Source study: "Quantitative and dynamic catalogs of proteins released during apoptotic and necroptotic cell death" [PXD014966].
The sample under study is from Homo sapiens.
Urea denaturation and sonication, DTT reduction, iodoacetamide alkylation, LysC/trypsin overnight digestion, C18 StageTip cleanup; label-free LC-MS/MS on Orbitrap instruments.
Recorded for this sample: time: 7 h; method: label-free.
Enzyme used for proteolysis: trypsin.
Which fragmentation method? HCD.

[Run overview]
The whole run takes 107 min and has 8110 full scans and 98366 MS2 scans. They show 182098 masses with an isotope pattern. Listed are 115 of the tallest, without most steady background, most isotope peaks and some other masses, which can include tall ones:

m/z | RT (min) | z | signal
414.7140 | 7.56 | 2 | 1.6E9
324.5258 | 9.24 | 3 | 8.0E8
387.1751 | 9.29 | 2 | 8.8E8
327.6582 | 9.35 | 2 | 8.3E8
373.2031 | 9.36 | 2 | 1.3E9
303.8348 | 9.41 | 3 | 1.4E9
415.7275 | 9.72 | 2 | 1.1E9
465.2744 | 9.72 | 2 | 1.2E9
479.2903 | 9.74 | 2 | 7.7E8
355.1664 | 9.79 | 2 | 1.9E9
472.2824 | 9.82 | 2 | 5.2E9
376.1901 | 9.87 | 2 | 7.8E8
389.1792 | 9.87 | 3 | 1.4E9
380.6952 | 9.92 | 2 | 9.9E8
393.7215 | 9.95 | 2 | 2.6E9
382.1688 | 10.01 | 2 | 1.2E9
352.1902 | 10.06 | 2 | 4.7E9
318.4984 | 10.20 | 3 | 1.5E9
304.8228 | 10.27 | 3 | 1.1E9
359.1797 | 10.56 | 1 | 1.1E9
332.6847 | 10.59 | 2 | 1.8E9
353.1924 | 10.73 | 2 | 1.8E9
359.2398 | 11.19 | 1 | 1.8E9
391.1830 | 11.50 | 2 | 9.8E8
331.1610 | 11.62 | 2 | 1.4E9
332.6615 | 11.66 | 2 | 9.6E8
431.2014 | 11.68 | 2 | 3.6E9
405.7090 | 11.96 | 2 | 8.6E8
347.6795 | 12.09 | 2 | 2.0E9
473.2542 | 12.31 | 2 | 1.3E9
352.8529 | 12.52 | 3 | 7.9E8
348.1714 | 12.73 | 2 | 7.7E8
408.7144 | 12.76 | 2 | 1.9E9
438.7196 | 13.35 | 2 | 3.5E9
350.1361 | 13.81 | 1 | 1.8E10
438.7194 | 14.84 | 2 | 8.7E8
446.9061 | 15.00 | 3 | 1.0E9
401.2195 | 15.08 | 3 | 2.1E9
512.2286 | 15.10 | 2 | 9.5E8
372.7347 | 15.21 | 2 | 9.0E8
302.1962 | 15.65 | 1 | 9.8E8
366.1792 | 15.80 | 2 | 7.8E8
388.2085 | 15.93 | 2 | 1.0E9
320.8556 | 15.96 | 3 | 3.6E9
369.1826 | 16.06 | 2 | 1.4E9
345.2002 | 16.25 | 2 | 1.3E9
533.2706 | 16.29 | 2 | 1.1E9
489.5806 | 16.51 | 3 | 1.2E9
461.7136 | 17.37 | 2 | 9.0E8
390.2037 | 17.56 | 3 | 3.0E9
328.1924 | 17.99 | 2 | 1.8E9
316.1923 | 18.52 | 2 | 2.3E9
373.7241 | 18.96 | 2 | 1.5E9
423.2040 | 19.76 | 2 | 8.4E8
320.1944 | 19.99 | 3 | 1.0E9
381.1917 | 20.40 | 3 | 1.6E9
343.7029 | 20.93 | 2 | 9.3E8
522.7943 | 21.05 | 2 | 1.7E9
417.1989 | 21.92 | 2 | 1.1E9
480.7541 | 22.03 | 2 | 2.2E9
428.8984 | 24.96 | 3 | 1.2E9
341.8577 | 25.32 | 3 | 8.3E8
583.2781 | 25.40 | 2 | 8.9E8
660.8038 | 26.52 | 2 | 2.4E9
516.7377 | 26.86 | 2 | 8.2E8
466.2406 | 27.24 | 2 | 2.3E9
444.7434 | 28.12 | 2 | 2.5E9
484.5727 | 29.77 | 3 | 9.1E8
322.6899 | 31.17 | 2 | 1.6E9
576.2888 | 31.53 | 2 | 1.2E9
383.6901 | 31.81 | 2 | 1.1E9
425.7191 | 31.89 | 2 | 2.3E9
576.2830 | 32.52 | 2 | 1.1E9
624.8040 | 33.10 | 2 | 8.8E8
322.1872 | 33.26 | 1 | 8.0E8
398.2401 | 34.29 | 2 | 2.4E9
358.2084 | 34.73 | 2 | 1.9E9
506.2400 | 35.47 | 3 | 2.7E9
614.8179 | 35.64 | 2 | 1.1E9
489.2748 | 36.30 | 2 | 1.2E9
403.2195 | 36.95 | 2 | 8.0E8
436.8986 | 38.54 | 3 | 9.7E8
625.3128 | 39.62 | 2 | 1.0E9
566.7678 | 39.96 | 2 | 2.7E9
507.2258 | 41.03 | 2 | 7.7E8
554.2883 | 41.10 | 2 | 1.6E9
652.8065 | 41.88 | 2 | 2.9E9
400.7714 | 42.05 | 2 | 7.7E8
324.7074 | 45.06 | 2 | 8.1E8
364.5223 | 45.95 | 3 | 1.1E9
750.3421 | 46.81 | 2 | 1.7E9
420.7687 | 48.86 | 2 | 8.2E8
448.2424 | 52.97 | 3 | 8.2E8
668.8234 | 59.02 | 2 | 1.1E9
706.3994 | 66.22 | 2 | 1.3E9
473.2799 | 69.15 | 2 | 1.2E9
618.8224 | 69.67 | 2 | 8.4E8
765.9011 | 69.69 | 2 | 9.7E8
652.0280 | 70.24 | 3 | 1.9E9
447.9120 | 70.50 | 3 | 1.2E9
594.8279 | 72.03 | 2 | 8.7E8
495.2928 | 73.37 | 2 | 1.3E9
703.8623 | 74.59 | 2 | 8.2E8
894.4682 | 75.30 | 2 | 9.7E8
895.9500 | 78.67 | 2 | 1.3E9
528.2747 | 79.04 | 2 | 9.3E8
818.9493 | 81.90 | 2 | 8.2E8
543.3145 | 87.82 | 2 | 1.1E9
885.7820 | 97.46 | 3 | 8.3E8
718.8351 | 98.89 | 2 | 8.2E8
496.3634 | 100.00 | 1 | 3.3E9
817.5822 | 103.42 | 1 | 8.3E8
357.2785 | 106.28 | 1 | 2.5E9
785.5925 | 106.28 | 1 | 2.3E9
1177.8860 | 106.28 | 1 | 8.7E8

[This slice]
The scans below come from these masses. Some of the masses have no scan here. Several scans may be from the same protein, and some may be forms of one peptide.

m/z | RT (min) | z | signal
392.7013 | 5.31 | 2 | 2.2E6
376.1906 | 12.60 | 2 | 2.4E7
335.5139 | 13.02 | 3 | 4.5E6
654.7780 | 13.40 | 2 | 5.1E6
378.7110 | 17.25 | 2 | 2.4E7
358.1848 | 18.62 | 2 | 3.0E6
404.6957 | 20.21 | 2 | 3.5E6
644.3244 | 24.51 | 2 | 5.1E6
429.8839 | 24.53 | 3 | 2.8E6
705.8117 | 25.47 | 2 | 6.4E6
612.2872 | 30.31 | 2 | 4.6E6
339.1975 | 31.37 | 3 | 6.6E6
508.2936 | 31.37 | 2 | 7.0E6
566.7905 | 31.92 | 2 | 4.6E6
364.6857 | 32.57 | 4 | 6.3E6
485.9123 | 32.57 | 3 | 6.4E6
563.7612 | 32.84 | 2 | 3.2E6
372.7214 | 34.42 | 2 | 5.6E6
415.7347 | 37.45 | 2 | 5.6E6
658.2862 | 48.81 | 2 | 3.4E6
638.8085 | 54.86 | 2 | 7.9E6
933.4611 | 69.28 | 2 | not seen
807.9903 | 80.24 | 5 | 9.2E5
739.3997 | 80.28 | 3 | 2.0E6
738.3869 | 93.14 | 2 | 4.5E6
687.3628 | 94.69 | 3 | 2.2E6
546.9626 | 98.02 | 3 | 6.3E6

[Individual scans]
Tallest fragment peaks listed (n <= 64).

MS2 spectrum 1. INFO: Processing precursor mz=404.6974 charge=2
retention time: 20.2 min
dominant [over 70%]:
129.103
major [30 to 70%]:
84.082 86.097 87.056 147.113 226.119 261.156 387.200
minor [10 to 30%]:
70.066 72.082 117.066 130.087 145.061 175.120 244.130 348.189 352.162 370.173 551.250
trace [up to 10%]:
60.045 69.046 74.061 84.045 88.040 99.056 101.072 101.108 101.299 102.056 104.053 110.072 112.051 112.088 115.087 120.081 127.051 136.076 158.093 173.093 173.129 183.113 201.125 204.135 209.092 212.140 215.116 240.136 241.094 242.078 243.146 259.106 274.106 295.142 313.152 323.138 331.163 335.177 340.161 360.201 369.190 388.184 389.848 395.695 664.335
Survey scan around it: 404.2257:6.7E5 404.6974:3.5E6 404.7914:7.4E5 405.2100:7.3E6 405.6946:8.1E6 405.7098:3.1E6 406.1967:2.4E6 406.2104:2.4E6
Top candidate: GSLSEGMK (prob. 95%)
Protein: Serine/threonine-protein kinase PRP4 homolog (PRP4K, Q13523)
Interpreted peaks: 60.045 -> imm S, 84.045 -> imm E-H2O, 84.082 -> imm K-NH3, 86.097 -> imm L/I, 101.108 -> imm K, 102.056 -> imm E, 104.053 -> imm M, 117.066 -> a2, 127.051 -> b2-H2O, 129.103 -> y1-H2O, 130.087 -> y1-NH3, 145.061 -> b2, 147.113 -> y1, 240.136 -> b3-H2O, 274.106 -> int. SEG, 335.177 -> y3, 395.695 -> p-H2O++, 551.250 -> y5, 664.335 -> y6

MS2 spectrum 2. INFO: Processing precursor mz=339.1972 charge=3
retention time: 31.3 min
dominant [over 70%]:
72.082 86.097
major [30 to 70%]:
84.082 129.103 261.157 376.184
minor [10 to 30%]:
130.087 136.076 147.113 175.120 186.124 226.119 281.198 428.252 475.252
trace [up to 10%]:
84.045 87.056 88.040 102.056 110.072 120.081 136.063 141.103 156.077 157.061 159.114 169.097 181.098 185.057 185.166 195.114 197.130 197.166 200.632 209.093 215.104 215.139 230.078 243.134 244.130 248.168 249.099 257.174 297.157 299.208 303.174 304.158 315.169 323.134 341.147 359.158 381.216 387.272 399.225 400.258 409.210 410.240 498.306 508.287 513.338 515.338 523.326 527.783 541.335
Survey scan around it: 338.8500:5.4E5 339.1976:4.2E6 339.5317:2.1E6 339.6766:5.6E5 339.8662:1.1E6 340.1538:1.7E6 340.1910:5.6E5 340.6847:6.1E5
Top candidate: GKLELVDNK (prob. 99%)
Protein: Serine/threonine-protein kinase PRP4 homolog (PRP4K, Q13523)
Interpreted peaks: 72.082 -> imm V, 84.045 -> imm E-H2O, 84.082 -> imm K-NH3, 86.097 -> imm L/I, 87.056 -> imm N, 88.040 -> imm D, 102.056 -> imm E, 129.103 -> y1-H2O, 130.087 -> y1-NH3, 141.103 -> b3-H2O++, 147.113 -> y1, 169.097 -> b2-NH3, 186.124 -> b2, 215.104 -> int. VD, 215.139 -> int. LE-CO, 230.078 -> int. DN, 243.134 -> int. LE, 244.130 -> y2-NH3, 261.157 -> y2, 281.198 -> b3-H2O, 299.208 -> b3, 359.158 -> y3-NH3, 376.184 -> y3, 400.258 -> a4, 410.240 -> b4-H2O, 428.252 -> b4, 475.252 -> y4, 513.338 -> a5, 523.326 -> b5-H2O, 541.335 -> b5

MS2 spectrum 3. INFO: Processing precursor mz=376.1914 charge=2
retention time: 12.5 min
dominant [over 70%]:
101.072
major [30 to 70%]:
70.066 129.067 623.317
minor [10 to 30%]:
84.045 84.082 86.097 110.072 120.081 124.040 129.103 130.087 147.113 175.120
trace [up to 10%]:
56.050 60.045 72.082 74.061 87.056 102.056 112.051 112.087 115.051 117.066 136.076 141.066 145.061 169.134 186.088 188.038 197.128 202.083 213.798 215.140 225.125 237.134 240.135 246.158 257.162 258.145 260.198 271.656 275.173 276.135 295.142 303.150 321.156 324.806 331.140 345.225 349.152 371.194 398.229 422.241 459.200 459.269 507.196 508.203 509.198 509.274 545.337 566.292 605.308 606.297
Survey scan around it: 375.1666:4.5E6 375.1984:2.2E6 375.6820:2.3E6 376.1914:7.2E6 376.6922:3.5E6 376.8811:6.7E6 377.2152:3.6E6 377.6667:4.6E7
Top candidate: GAGGSFQK (prob. 99%)
Protein: Secretory carrier-associated membrane protein 4 (SCAMP4, Q969E2)
Interpreted peaks: 60.045 -> imm S, 84.045 -> imm Q-NH3, 84.082 -> imm K-NH3, 87.056 -> int. GG-CO, 101.072 -> a2, 115.051 -> int. GG, 117.066 -> int. GS-CO, 120.081 -> imm F, 129.067 -> b2, 129.103 -> y1-H2O, 130.087 -> y1-NH3, 145.061 -> int. GS, 147.113 -> y1, 186.088 -> b3, 202.083 -> int. GGS, 257.162 -> y2-H2O, 258.145 -> y2-NH3, 275.173 -> y2, 276.135 -> int. FQ, 349.152 -> int. GGSF, 422.241 -> y3, 459.200 -> b6-H2O, 509.274 -> y4, 566.292 -> y5, 605.308 -> y6-H2O, 623.317 -> y6

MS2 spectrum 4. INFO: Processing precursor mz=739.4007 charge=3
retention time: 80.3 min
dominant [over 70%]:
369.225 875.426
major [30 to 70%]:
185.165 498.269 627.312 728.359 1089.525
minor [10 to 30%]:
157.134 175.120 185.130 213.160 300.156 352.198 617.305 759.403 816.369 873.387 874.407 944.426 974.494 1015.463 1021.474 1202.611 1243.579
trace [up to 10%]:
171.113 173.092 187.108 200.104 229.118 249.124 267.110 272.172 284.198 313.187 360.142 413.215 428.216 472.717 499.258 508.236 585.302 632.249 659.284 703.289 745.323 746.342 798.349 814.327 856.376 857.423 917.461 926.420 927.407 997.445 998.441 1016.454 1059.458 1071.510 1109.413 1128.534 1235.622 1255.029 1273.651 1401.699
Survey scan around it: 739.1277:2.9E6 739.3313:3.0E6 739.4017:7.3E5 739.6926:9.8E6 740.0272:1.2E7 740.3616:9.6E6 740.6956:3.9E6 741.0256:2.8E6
Top candidate: unassigned
Some peaks fit a peptide that may have been co-isolated: ALQSGQC(+57.02)AGAALDVFTEEPPR, 3+, precursor 739.69. Ions: 175.120 -> y1, 185.130 -> b2, 272.172 -> y2, 313.187 -> b3, 369.225 -> y3, 498.269 -> y4, 585.302 -> b6, 627.312 -> y5, 728.359 -> y6, 816.369 -> b8, 873.387 -> b9, 875.426 -> y7, 944.426 -> b10, 974.494 -> y8, 1015.463 -> b11, 1089.525 -> y9, 1202.611 -> y10, 1243.579 -> b13, 1401.699 -> y13

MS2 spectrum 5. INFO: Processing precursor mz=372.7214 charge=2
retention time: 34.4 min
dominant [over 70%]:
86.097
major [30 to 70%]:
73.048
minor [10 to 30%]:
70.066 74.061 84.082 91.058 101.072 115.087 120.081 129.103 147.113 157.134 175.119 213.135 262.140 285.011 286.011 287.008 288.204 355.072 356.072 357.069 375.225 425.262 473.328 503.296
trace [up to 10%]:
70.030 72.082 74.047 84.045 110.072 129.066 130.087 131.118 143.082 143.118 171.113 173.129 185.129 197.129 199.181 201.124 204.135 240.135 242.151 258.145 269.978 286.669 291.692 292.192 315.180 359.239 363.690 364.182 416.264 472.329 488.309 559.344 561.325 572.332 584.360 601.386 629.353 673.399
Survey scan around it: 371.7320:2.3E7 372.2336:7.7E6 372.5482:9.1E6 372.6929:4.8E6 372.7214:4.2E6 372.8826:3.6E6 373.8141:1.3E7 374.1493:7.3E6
Top candidate: AIGSQIR (prob. 55%); or AGLSLQR (prob. 30%)
The evidence is split between these peptides.
Interpreted peaks under the best match: 84.045 -> imm Q-NH3, 86.097 -> imm L/I, 101.072 -> imm Q, 157.134 -> a2, 175.119 -> y1, 185.129 -> b2, 240.135 -> int. IGS-H2O, 242.151 -> b3, 258.145 -> int. IGS, 288.204 -> y2, 416.264 -> y3, 503.296 -> y4, 673.399 -> y6

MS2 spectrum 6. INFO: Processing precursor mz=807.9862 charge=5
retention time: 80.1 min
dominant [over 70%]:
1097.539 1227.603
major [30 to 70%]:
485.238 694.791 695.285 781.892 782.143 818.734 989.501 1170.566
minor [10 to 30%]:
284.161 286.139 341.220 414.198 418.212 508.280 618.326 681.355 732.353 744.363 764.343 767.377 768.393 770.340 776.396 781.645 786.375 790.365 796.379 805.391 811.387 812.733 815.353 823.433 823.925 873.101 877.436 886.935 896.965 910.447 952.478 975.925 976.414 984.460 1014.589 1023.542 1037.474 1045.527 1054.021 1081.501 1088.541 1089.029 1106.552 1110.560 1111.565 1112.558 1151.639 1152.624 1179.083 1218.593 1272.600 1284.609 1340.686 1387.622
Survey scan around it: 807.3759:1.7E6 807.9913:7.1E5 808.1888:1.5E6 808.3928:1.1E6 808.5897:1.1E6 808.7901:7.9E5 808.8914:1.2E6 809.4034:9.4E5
Top candidate: ADVQAPVSPSETSQANPYSEGQFLDEHHSVNFHLGLK (prob. 90%)
Protein: Telomere-associated protein RIF1 (RIF1, Q5UIP0)
Interpreted peaks: 284.161 -> int. PVS, 286.139 -> b3, 414.198 -> b4, 485.238 -> b5, 681.355 -> b7, 768.393 -> b8, 786.375 -> y20+++, 818.734 -> y21+++, 823.433 -> y14++, 896.965 -> y15++, 952.478 -> b10, 989.501 -> y17++, 1014.589 -> y9, 1045.527 -> y18-NH3++, 1054.021 -> y18++, 1081.501 -> b11, 1088.541 -> y19-H2O++, 1089.029 -> y19-NH3++, 1097.539 -> y19++, 1151.639 -> y10, 1170.566 -> y20-NH3++, 1179.083 -> y20++, 1218.593 -> y21-H2O++, 1227.603 -> y21++, 1284.609 -> y22++

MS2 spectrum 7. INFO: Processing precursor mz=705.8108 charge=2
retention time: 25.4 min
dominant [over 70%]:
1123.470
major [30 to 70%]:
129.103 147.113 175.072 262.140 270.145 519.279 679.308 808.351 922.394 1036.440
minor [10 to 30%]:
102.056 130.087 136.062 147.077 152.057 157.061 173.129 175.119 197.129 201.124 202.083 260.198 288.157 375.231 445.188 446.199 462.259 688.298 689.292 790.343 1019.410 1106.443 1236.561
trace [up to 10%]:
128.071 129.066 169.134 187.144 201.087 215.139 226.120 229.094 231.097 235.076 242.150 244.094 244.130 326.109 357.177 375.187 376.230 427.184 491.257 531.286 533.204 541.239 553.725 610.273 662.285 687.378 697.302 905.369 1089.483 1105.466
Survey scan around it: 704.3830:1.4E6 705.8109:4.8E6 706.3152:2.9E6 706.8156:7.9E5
Top candidate: SSLSNNEC(+57.02)GSLDK (prob. 99%)
Protein: Telomere-associated protein RIF1 (RIF1, Q5UIP0)
Interpreted peaks: 102.056 -> imm E, 129.103 -> y1-H2O, 130.087 -> y1-NH3, 147.077 -> a2, 147.113 -> y1, 157.061 -> b2-H2O, 173.129 -> int. SL-CO, 175.072 -> b2, 201.124 -> int. SL, 202.083 -> int. SN, 229.094 -> int. NN, 244.094 -> int. NE, 244.130 -> y2-H2O, 262.140 -> y2, 270.145 -> b3-H2O, 288.157 -> b3, 357.177 -> b4-H2O, 375.187 -> b4, 462.259 -> y4, 519.279 -> y5, 553.725 -> y10-NH3++, 610.273 -> y11-NH3++, 679.308 -> y6, 697.302 -> p-NH3++, 790.343 -> y7-H2O, 808.351 -> y7, 905.369 -> y8-NH3, 922.394 -> y8, 1019.410 -> y9-NH3, 1036.440 -> y9, 1105.466 -> y10-H2O, 1106.443 -> y10-NH3, 1123.470 -> y10, 1236.561 -> y11

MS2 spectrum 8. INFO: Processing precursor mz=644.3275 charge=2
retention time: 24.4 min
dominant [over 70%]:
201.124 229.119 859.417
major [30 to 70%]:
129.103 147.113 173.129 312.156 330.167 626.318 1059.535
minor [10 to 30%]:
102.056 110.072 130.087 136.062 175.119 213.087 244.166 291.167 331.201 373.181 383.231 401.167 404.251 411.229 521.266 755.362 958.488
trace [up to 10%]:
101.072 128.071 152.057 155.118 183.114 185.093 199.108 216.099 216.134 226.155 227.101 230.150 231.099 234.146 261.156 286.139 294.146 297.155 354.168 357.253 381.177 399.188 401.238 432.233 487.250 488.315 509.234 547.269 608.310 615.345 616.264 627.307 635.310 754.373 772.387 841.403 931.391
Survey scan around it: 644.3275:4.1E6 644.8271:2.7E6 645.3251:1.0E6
Top candidate: VETVSQPSESPK (prob. 99%)
Protein: Protein SCAF11 (SCAF11, Q99590)
Interpreted peaks: 101.072 -> imm Q, 102.056 -> imm E, 129.103 -> y1-H2O, 130.087 -> y1-NH3, 147.113 -> y1, 185.093 -> int. PS, 201.124 -> a2, 213.087 -> int. ET-H2O, 216.099 -> int. SQ, 226.155 -> y2-H2O, 229.119 -> b2, 231.099 -> int. ET, 244.166 -> y2, 312.156 -> b3-H2O, 330.167 -> b3, 331.201 -> y3, 401.167 -> int. PSES, 411.229 -> b4-H2O, 521.266 -> y10-H2O++, 547.269 -> y5, 626.318 -> b6-H2O, 754.373 -> y7-H2O, 755.362 -> y7-NH3, 772.387 -> y7, 841.403 -> y8-H2O, 859.417 -> y8, 958.488 -> y9, 1059.535 -> y10

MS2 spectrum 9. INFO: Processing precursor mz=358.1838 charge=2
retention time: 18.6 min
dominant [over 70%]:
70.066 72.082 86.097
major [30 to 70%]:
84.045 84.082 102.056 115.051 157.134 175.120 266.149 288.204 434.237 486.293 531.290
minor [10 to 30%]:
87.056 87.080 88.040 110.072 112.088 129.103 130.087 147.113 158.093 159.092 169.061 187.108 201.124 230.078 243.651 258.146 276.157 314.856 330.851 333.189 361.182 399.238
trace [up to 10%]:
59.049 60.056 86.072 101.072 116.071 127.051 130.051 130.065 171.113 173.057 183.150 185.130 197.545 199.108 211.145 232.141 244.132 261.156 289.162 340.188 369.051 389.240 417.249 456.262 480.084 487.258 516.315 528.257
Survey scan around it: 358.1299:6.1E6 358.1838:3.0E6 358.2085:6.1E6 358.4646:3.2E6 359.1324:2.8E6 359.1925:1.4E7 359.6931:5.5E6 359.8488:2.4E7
Top candidate: GGDPLEK (prob. 98%)
Protein: Protein SCAF11 (SCAF11, Q99590)
Interpreted peaks: 70.066 -> imm P, 84.045 -> imm E-H2O, 84.082 -> imm K-NH3, 86.097 -> imm L/I, 87.056 -> a2, 88.040 -> imm D, 102.056 -> imm E, 115.051 -> b2, 129.103 -> y1-H2O, 130.087 -> y1-NH3, 147.113 -> y1, 230.078 -> b3, 243.651 -> y4++, 258.146 -> y2-H2O, 276.157 -> y2, 340.188 -> int. PLE, 389.240 -> y3, 486.293 -> y4

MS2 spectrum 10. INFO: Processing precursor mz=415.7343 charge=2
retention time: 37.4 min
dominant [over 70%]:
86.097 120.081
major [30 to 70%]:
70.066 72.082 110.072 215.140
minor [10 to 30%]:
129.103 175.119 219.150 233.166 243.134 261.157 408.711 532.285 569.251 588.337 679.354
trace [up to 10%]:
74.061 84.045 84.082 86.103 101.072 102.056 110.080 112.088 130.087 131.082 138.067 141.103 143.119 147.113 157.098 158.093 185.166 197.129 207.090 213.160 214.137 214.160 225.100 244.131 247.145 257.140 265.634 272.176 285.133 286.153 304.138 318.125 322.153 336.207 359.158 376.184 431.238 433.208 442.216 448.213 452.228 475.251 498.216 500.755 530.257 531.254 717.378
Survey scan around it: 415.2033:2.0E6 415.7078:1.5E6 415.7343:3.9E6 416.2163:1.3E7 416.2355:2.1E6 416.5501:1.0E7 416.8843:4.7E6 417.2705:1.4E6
Compared with scan 2, this peptide measures about 185.12 Da lighter. Recurring here: that scan's y1, y2, y3 and y4. Shifted by that mass: scan 2's b4 to 243.134 (b2 here).
Top candidate: LELVDNK (prob. 99%)
Protein: Serine/threonine-protein kinase PRP4 homolog (PRP4K, Q13523)
Interpreted peaks: 72.082 -> imm V, 84.045 -> imm E-H2O, 84.082 -> imm K-NH3, 86.097 -> imm L/I, 102.056 -> imm E, 129.103 -> y1-H2O, 130.087 -> y1-NH3, 147.113 -> y1, 215.140 -> a2, 243.134 -> b2, 244.131 -> y2-NH3, 261.157 -> y2, 359.158 -> y3-NH3, 376.184 -> y3, 475.251 -> y4, 588.337 -> y5, 717.378 -> y6

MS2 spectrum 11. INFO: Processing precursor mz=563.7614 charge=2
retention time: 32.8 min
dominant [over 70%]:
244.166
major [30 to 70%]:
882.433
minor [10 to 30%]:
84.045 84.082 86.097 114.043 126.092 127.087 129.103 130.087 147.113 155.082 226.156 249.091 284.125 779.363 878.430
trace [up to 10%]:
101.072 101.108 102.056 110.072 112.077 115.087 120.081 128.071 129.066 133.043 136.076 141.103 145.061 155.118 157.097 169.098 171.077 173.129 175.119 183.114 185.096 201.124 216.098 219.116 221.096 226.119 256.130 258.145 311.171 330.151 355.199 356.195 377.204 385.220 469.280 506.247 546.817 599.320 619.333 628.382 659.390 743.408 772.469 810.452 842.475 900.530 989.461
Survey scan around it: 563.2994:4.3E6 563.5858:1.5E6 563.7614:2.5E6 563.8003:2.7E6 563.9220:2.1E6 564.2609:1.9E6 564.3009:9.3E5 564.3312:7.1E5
Top candidate: M(+15.99)TVC(+57.02)LETEK (prob. 99%)
Protein: Biliverdin reductase A (BLVRA, P53004)
Interpreted peaks: 84.045 -> imm E-H2O, 84.082 -> imm K-NH3, 86.097 -> imm L/I, 101.108 -> imm K, 102.056 -> imm E, 129.103 -> y1-H2O, 130.087 -> y1-NH3, 133.043 -> imm C(cam), 147.113 -> y1, 221.096 -> a2, 249.091 -> b2, 258.145 -> y2-H2O, 330.151 -> b3-H2O, 377.204 -> y3, 506.247 -> y4, 619.333 -> y5, 779.363 -> y6, 878.430 -> y7
Further peaks fit a co-eluting peptide: GPEVDIRDPK, 2+, precursor 563.30. Ions: 155.082 -> b2, 244.166 -> y2, 284.125 -> b3, 628.382 -> y5, 743.408 -> y6, 842.475 -> y7, 882.433 -> b8

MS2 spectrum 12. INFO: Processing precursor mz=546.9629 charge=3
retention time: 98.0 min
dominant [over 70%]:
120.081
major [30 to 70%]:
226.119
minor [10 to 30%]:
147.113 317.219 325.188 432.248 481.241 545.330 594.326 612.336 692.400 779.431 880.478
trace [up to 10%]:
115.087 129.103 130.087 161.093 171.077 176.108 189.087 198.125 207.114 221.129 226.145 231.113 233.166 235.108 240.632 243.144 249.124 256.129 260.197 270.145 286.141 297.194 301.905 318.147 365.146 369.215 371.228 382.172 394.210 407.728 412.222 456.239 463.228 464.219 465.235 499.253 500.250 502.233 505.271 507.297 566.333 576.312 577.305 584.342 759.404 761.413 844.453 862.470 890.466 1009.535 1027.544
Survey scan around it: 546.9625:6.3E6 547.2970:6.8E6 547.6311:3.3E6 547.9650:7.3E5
Top candidate: PQVSSIFTSFLDGLK (prob. 99%)
Protein: Alkyldihydroxyacetonephosphate synthase, peroxisomal (AGPS, O00116)
Interpreted peaks: 120.081 -> imm F, 129.103 -> y1-H2O, 130.087 -> y1-NH3, 147.113 -> y1, 161.093 -> int. TS-CO, 171.077 -> int. TS-H2O, 189.087 -> int. TS, 198.125 -> a2, 207.114 -> int. SF-CO, 221.129 -> int. FT-CO, 226.119 -> b2, 231.113 -> int. FT-H2O, 235.108 -> int. SF, 249.124 -> int. FT, 260.197 -> y2, 286.141 -> int. LDG, 297.194 -> a3, 317.219 -> y3, 325.188 -> b3, 394.210 -> b4-H2O, 412.222 -> b4, 432.248 -> y4, 481.241 -> b5-H2O, 499.253 -> b5, 505.271 -> y9-H2O++, 545.330 -> y5, 584.342 -> a6, 594.326 -> b6-H2O, 612.336 -> b6, 692.400 -> y6, 759.404 -> b7, 779.431 -> y7, 862.470 -> y8-H2O, 880.478 -> y8, 1009.535 -> y9-H2O, 1027.544 -> y9

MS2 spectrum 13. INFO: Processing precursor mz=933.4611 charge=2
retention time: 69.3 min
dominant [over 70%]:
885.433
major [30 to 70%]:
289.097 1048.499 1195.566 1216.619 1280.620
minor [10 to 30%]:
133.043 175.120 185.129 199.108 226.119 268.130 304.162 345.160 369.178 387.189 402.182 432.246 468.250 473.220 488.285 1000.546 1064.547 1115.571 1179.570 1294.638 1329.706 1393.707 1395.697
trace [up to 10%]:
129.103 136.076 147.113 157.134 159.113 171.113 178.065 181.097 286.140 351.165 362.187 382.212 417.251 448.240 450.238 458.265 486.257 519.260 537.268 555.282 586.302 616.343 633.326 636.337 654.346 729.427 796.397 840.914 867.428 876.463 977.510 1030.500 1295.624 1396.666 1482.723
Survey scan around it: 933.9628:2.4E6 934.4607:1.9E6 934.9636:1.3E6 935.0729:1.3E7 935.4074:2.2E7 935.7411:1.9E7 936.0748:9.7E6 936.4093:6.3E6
Top candidate: ALC(+57.02)QITDSTM(+15.99)LQAIER (prob. 99%)
Protein: Coatomer subunit gamma-1 (COPG1, Q9Y678)
Interpreted peaks: 133.043 -> imm C(cam), 157.134 -> a2, 175.120 -> y1, 185.129 -> b2, 304.162 -> y2, 345.160 -> b3, 402.182 -> int. LC(+57.02)Q, 417.251 -> y3, 473.220 -> b4, 488.285 -> y4, 586.302 -> b5, 616.343 -> y5, 729.427 -> y6, 876.463 -> y7, 977.510 -> y8, 1000.546 -> y9-CH4SO, 1064.547 -> y9, 1115.571 -> y10-CH4SO, 1179.570 -> y10, 1216.619 -> y11-CH4SO, 1280.620 -> y11, 1329.706 -> y12-CH4SO, 1393.707 -> y12

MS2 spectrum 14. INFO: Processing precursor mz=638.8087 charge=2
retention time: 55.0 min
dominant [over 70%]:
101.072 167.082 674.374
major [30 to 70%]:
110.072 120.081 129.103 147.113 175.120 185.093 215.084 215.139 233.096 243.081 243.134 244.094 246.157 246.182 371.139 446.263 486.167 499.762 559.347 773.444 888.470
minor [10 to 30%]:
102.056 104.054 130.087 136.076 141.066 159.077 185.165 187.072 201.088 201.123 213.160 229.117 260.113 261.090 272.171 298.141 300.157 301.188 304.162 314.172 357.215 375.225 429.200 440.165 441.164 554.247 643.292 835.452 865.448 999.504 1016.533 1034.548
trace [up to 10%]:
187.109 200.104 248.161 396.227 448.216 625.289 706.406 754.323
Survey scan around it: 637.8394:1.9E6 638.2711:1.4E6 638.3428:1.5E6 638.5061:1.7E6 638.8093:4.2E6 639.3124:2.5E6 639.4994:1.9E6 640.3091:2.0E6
Top candidate: EMQDVDLAEVK (prob. 99%)
Protein: Protein NDRG1 (NDRG1, Q92597)
Interpreted peaks: 101.072 -> imm Q, 102.056 -> a1, 104.054 -> imm M, 129.103 -> y1-H2O, 130.087 -> y1-NH3, 147.113 -> y1, 201.088 -> int. AE, 201.123 -> int. DL-CO, 229.117 -> int. DL, 233.096 -> a2, 243.081 -> b2-H2O, 244.094 -> int. QD, 246.182 -> y2, 261.090 -> b2, 300.157 -> int. DLA, 314.172 -> int. LAE, 357.215 -> y3-H2O, 371.139 -> b3-H2O, 375.225 -> y3, 429.200 -> int. DLAE, 446.263 -> y4, 486.167 -> b4-H2O, 499.762 -> y9-H2O++, 559.347 -> y5, 674.374 -> y6, 773.444 -> y7, 888.470 -> y8, 999.504 -> y9-NH3, 1016.533 -> y9

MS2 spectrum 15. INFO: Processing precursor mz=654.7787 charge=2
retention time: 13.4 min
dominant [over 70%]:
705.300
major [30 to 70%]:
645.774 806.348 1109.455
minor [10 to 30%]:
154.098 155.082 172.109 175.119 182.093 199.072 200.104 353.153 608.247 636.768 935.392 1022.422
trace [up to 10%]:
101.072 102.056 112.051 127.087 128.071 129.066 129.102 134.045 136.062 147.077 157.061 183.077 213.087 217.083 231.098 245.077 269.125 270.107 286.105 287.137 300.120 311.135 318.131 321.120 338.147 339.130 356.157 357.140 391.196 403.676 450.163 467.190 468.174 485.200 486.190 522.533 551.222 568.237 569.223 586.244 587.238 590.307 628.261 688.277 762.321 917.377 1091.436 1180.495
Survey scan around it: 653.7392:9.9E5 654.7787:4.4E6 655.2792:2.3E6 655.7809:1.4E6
Top candidate: QASSETPGC(+57.02)TDR (prob. 99%)
Protein: TBC1 domain family member 5 (TBC1D5, Q92609)
Interpreted peaks: 101.072 -> a1, 102.056 -> imm E, 127.087 -> int. PG-CO, 155.082 -> int. PG, 172.109 -> a2, 175.119 -> y1, 182.093 -> b2-H2O, 183.077 -> b2-NH3, 199.072 -> int. SE-H2O, 200.104 -> b2, 213.087 -> int. ET-H2O, 217.083 -> int. SE, 231.098 -> int. ET, 269.125 -> b3-H2O, 270.107 -> b3-NH3, 287.137 -> b3, 300.120 -> int. SET-H2O, 318.131 -> int. SET, 353.153 -> y6++, 356.157 -> b4-H2O, 357.140 -> b4-NH3, 391.196 -> y3, 403.676 -> y7++, 485.200 -> b5-H2O, 551.222 -> y4, 586.244 -> b6-H2O, 587.238 -> b6-NH3, 608.247 -> y5, 645.774 -> p-H2O++, 688.277 -> y6-NH3, 705.300 -> y6, 806.348 -> y7, 917.377 -> y8-H2O, 935.392 -> y8, 1022.422 -> y9, 1091.436 -> y10-H2O, 1109.455 -> y10, 1180.495 -> y11

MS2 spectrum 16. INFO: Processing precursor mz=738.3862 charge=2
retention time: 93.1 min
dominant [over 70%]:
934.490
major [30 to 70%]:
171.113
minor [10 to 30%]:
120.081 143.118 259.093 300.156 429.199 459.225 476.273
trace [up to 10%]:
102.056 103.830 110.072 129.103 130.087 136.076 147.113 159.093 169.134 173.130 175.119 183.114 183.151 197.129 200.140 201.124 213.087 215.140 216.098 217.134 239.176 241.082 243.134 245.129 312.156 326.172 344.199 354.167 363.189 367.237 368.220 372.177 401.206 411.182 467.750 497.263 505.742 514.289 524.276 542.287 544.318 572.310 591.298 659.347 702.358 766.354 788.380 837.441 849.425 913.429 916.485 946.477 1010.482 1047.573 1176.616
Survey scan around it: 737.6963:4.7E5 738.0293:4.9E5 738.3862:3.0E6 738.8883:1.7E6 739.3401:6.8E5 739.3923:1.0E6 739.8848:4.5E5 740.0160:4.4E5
Top candidate: GLEEIPVFDISEK (prob. 99%)
Protein: Telomere-associated protein RIF1 (RIF1, Q5UIP0)
Interpreted peaks: 102.056 -> imm E, 120.081 -> imm F, 129.103 -> y1-H2O, 130.087 -> y1-NH3, 143.118 -> a2, 147.113 -> y1, 169.134 -> int. PV-CO, 171.113 -> b2, 173.130 -> int. IS-CO, 183.114 -> int. IS-H2O, 197.129 -> int. PV, 201.124 -> int. IS, 215.140 -> int. LE-CO, 241.082 -> int. EE-H2O, 243.134 -> int. LE, 259.093 -> int. EE, 300.156 -> b3, 344.199 -> int. PVF, 354.167 -> int. LEE-H2O, 363.189 -> y3, 372.177 -> int. LEE, 401.206 -> a4, 429.199 -> b4, 459.225 -> int. PVFD, 467.750 -> y8++, 476.273 -> y4, 514.289 -> a5, 524.276 -> b5-H2O, 542.287 -> b5, 572.310 -> int. PVFDI, 591.298 -> y5, 837.441 -> y7, 916.485 -> y8-H2O, 934.490 -> y8, 1047.573 -> y9, 1176.616 -> y10

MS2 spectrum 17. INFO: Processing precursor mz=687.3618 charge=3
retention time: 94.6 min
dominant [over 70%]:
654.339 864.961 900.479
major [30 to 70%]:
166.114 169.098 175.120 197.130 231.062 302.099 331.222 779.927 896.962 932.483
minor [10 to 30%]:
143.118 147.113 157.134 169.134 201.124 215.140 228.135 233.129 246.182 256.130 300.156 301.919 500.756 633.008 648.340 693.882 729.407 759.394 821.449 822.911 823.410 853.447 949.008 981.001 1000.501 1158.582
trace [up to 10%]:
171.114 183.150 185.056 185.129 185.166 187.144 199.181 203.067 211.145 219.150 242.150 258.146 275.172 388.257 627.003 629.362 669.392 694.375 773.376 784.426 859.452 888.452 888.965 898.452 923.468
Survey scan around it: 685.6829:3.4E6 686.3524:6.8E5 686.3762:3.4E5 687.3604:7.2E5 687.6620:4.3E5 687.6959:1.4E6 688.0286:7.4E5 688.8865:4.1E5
Top candidate: VPASM(+15.99)TAEELTLEILDRR (prob. 99%)
Protein: Arf-GAP with Rho-GAP domain, ANK repeat and PH domain-containing protein 1 (ARAP1, Q96P48)
Interpreted peaks: 166.114 -> y2++, 169.134 -> a2, 175.120 -> y1, 197.130 -> b2, 256.130 -> int. PAS, 331.222 -> y2, 629.362 -> y10++, 654.339 -> y17+++, 693.882 -> y11++, 729.407 -> y12++, 779.927 -> y13++, 784.426 -> y6-NH3, 821.449 -> y14-CH4SO++, 853.447 -> y14++, 864.961 -> y15-CH4SO++, 888.452 -> y15-NH3++, 896.962 -> y15++, 900.479 -> y16-CH4SO++, 923.468 -> y16-H2O++, 932.483 -> y16++, 949.008 -> y17-CH4SO++, 981.001 -> y17++

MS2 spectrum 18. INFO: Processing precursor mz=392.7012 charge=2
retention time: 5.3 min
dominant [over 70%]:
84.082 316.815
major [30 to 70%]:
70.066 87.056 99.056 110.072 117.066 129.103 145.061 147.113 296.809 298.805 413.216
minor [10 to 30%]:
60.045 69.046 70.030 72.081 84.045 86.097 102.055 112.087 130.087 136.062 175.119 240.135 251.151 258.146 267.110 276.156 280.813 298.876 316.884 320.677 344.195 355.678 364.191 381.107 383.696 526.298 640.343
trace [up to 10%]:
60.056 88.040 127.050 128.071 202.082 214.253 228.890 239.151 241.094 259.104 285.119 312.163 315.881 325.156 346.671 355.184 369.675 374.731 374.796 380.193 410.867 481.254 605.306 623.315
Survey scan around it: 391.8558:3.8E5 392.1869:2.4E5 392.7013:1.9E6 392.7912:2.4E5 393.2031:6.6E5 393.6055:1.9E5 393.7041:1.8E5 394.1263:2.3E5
Top candidate: GSNLHEK (prob. 99%)
Protein: Telomere-associated protein RIF1 (RIF1, Q5UIP0)
Interpreted peaks: 60.045 -> imm S, 84.045 -> imm E-H2O, 84.082 -> imm K-NH3, 86.097 -> imm L/I, 87.056 -> imm N, 102.055 -> imm E, 110.072 -> imm H, 117.066 -> a2, 127.050 -> b2-H2O, 129.103 -> y1-H2O, 130.087 -> y1-NH3, 145.061 -> b2, 147.113 -> y1, 241.094 -> b3-H2O, 258.146 -> y2-H2O, 259.104 -> b3, 276.156 -> y2, 312.163 -> y5-NH3++, 320.677 -> y5++, 355.184 -> y6-H2O++, 355.678 -> y6-NH3++, 364.191 -> y6++, 380.193 -> int. LHE, 383.696 -> p-H2O++, 413.216 -> y3, 526.298 -> y4, 623.315 -> y5-NH3, 640.343 -> y5

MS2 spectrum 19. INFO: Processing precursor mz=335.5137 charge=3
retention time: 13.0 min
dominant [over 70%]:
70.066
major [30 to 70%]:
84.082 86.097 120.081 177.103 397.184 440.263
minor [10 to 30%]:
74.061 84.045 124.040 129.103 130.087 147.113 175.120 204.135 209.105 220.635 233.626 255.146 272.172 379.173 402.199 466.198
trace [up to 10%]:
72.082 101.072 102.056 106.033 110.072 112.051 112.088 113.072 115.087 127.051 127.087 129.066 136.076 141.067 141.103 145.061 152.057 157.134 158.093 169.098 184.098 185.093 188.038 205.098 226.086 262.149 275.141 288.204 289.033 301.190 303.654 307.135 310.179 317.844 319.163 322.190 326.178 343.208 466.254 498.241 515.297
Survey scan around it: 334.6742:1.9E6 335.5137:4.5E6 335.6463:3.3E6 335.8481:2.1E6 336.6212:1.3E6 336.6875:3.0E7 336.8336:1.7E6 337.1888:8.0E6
Top candidate: AHTSPAPAPR (prob. 99%)
Protein: Arf-GAP with Rho-GAP domain, ANK repeat and PH domain-containing protein 1 (ARAP1, Q96P48)
Interpreted peaks: 70.066 -> imm P, 74.061 -> imm T, 110.072 -> imm H, 112.088 -> imm R-NH3, 158.093 -> y1-NH3, 175.120 -> y1, 209.105 -> b2, 220.635 -> y4++, 255.146 -> y2-NH3, 272.172 -> y2, 343.208 -> y3, 379.173 -> b4-H2O, 397.184 -> b4, 440.263 -> y4

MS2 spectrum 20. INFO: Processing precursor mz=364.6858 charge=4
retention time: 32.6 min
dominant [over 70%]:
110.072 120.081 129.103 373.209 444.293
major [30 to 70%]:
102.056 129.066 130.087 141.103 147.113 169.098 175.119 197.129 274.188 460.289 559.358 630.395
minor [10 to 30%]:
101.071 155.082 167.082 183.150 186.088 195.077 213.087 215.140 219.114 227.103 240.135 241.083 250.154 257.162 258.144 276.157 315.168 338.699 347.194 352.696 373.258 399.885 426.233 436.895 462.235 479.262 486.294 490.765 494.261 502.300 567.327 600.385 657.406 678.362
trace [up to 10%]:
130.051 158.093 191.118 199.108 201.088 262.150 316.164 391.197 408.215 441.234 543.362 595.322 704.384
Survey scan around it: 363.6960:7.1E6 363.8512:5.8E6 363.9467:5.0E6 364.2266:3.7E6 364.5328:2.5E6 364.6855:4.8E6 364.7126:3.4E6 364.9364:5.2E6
Top candidate: EEAERPLHFAEK (prob. 99%)
Protein: Arf-GAP with Rho-GAP domain, ANK repeat and PH domain-containing protein 1 (ARAP1, Q96P48)
Interpreted peaks: 102.056 -> a1, 110.072 -> imm H, 120.081 -> imm F, 129.103 -> y1-H2O, 130.087 -> y1-NH3, 147.113 -> y1, 241.083 -> b2-H2O, 258.144 -> y2-H2O, 276.157 -> y2, 316.164 -> y5++, 347.194 -> y3, 399.885 -> y10+++, 494.261 -> y4

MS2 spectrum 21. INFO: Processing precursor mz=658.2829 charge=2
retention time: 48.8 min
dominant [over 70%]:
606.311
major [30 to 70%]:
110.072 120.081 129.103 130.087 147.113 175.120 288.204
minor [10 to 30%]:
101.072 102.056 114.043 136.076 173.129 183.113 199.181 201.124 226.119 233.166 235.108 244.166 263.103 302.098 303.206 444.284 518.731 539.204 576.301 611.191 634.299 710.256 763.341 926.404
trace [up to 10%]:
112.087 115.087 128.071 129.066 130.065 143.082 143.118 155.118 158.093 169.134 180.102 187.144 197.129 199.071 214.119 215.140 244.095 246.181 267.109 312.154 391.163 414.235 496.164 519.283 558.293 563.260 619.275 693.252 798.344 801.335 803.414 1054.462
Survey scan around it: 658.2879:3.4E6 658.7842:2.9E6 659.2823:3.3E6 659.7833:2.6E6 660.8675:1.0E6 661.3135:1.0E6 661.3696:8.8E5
Top candidate: LSEIDVSSEGVK plus an iron(III) ion in place of three protons (+52.911 Da), site not determined (prob. 90%)
Protein: EF-hand domain-containing protein D2 (EFHD2, Q96C19)
Interpreted peaks: 102.056 -> imm E, 129.103 -> y1-H2O, 130.087 -> y1-NH3, 147.113 -> y1, 173.129 -> a2, 183.113 -> b2-H2O, 201.124 -> b2, 246.181 -> y2, 303.206 -> y3, 414.235 -> y4-H2O, 496.164 -> b4, 519.283 -> y5, 606.311 -> y6, 611.191 -> b5, 710.256 -> b6

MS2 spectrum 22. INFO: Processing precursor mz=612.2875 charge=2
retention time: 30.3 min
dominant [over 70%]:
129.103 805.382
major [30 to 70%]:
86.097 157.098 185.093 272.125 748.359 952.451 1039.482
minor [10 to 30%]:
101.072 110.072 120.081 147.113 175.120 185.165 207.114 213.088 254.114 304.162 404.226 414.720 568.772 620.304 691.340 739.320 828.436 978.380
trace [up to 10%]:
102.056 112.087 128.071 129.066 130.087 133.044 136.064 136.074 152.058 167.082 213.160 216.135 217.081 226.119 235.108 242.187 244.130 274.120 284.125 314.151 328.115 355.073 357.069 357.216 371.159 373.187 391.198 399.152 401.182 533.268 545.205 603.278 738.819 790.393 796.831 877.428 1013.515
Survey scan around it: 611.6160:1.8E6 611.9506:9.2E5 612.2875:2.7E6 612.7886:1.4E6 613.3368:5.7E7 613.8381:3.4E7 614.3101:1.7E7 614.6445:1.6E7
Top candidate: SPSFGGASEASAR (prob. 99%)
Protein: Trafficking protein particle complex subunit 12 (TRAPPC12, Q8WVT3)
Interpreted peaks: 101.072 -> int. GA-CO, 102.056 -> imm E, 112.087 -> imm R-NH3, 120.081 -> imm F, 129.066 -> int. GA, 157.098 -> a2, 167.082 -> b2-H2O, 175.120 -> y1, 185.093 -> b2, 207.114 -> int. SF-CO, 217.081 -> int. SE, 235.108 -> int. SF, 244.130 -> a3, 254.114 -> b3-H2O, 272.125 -> b3, 401.182 -> b4-H2O, 404.226 -> y4, 533.268 -> y5, 568.772 -> y12++, 603.278 -> p-H2O++, 620.304 -> y6, 691.340 -> y7, 748.359 -> y8, 805.382 -> y9, 952.451 -> y10, 1039.482 -> y11

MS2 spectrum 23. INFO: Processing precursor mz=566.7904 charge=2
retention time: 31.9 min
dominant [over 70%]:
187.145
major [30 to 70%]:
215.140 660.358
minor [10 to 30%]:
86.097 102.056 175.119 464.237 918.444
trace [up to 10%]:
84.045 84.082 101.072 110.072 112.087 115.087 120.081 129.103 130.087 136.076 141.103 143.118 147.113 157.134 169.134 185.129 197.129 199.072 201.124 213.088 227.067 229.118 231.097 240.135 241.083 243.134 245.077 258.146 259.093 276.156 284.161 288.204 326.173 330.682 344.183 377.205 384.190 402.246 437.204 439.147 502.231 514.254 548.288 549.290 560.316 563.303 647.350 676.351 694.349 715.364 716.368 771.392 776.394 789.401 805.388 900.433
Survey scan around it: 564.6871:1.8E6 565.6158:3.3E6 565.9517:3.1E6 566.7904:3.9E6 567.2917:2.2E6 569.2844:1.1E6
Top candidate: TLEEPVSTEK (prob. 99%)
Protein: Protein SCAF11 (SCAF11, Q99590)
Interpreted peaks: 84.045 -> imm E-H2O, 84.082 -> imm K-NH3, 86.097 -> imm L/I, 102.056 -> imm E, 129.103 -> y1-H2O, 130.087 -> y1-NH3, 147.113 -> y1, 187.145 -> a2, 197.129 -> b2-H2O, 213.088 -> int. TE-H2O, 215.140 -> b2, 231.097 -> int. TE, 241.083 -> int. EE-H2O, 243.134 -> int. LE, 258.146 -> y2-H2O, 259.093 -> int. EE, 276.156 -> y2, 284.161 -> int. PVS, 326.173 -> b3-H2O, 330.682 -> y6++, 344.183 -> b3, 377.205 -> y3, 464.237 -> y4, 514.254 -> int. PVSTE, 563.303 -> y5, 660.358 -> y6, 771.392 -> y7-H2O, 789.401 -> y7, 900.433 -> y8-H2O, 918.444 -> y8

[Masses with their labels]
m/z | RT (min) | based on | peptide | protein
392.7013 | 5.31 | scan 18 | GSNLHEK | RIF1
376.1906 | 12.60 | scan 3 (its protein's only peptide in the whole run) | GAGGSFQK | SCAMP4 (rests on one peptide)
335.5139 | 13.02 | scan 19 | AHTSPAPAPR | ARAP1
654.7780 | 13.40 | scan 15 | QASSETPGC(+57.02)TDR | TBC1D5
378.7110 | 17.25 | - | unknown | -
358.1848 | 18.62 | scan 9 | GGDPLEK | SCAF11
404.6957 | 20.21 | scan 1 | GSLSEGMK | PRP4K
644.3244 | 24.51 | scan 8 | VETVSQPSESPK | SCAF11
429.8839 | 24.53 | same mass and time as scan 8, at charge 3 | VETVSQPSESPK | SCAF11
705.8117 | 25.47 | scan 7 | SSLSNNEC(+57.02)GSLDK | RIF1
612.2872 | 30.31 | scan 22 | SPSFGGASEASAR | TRAPPC12
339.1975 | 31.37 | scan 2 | GKLELVDNK | PRP4K
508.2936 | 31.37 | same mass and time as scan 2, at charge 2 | GKLELVDNK | PRP4K
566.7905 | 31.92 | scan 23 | TLEEPVSTEK | SCAF11
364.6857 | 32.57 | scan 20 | EEAERPLHFAEK | ARAP1
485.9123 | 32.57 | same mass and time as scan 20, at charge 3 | EEAERPLHFAEK | ARAP1
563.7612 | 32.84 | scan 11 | M(+15.99)TVC(+57.02)LETEK | BLVRA
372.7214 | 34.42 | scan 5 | AIGSQIR (uncertain) | -
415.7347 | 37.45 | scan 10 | LELVDNK | PRP4K
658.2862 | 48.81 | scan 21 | LSEIDVSSEGVK with an iron(III) ion in place of three protons (+52.911 Da); the site is not settled | EFHD2
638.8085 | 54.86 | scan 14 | EMQDVDLAEVK | NDRG1
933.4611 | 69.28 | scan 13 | ALC(+57.02)QITDSTM(+15.99)LQAIER | COPG1
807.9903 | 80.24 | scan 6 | ADVQAPVSPSETSQANPYSEGQFLDEHHSVNFHLGLK | RIF1
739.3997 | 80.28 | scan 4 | unknown | -
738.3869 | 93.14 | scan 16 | GLEEIPVFDISEK | RIF1
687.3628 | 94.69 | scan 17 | VPASM(+15.99)TAEELTLEILDRR | ARAP1
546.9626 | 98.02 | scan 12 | PQVSSIFTSFLDGLK | AGPS

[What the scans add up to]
- Scans 1, 2 and 10: 3 peptides of Serine/threonine-protein kinase PRP4 homolog (PRP4K, Q13523). These scans cover residues 169-177 and 506-513 of its 1007 residues.
- Scans 6, 7, 16 and 18: 4 peptides of Telomere-associated protein RIF1 (RIF1, Q5UIP0). These scans cover residues 1148-1160, 1482-1488, 1765-1801 and 2370-2382 of its 2472 residues.
- Scans 8, 9 and 23: 3 peptides of Protein SCAF11 (SCAF11, Q99590). These scans cover residues 519-525, 767-778 and 1451-1460 of its 1463 residues.
- Scans 17, 19 and 20: 3 peptides of Arf-GAP with Rho-GAP domain, ANK repeat and PH domain-containing protein 1 (ARAP1, Q96P48). These scans cover residues 67-76, 1193-1210 and 1229-1240 of its 1450 residues.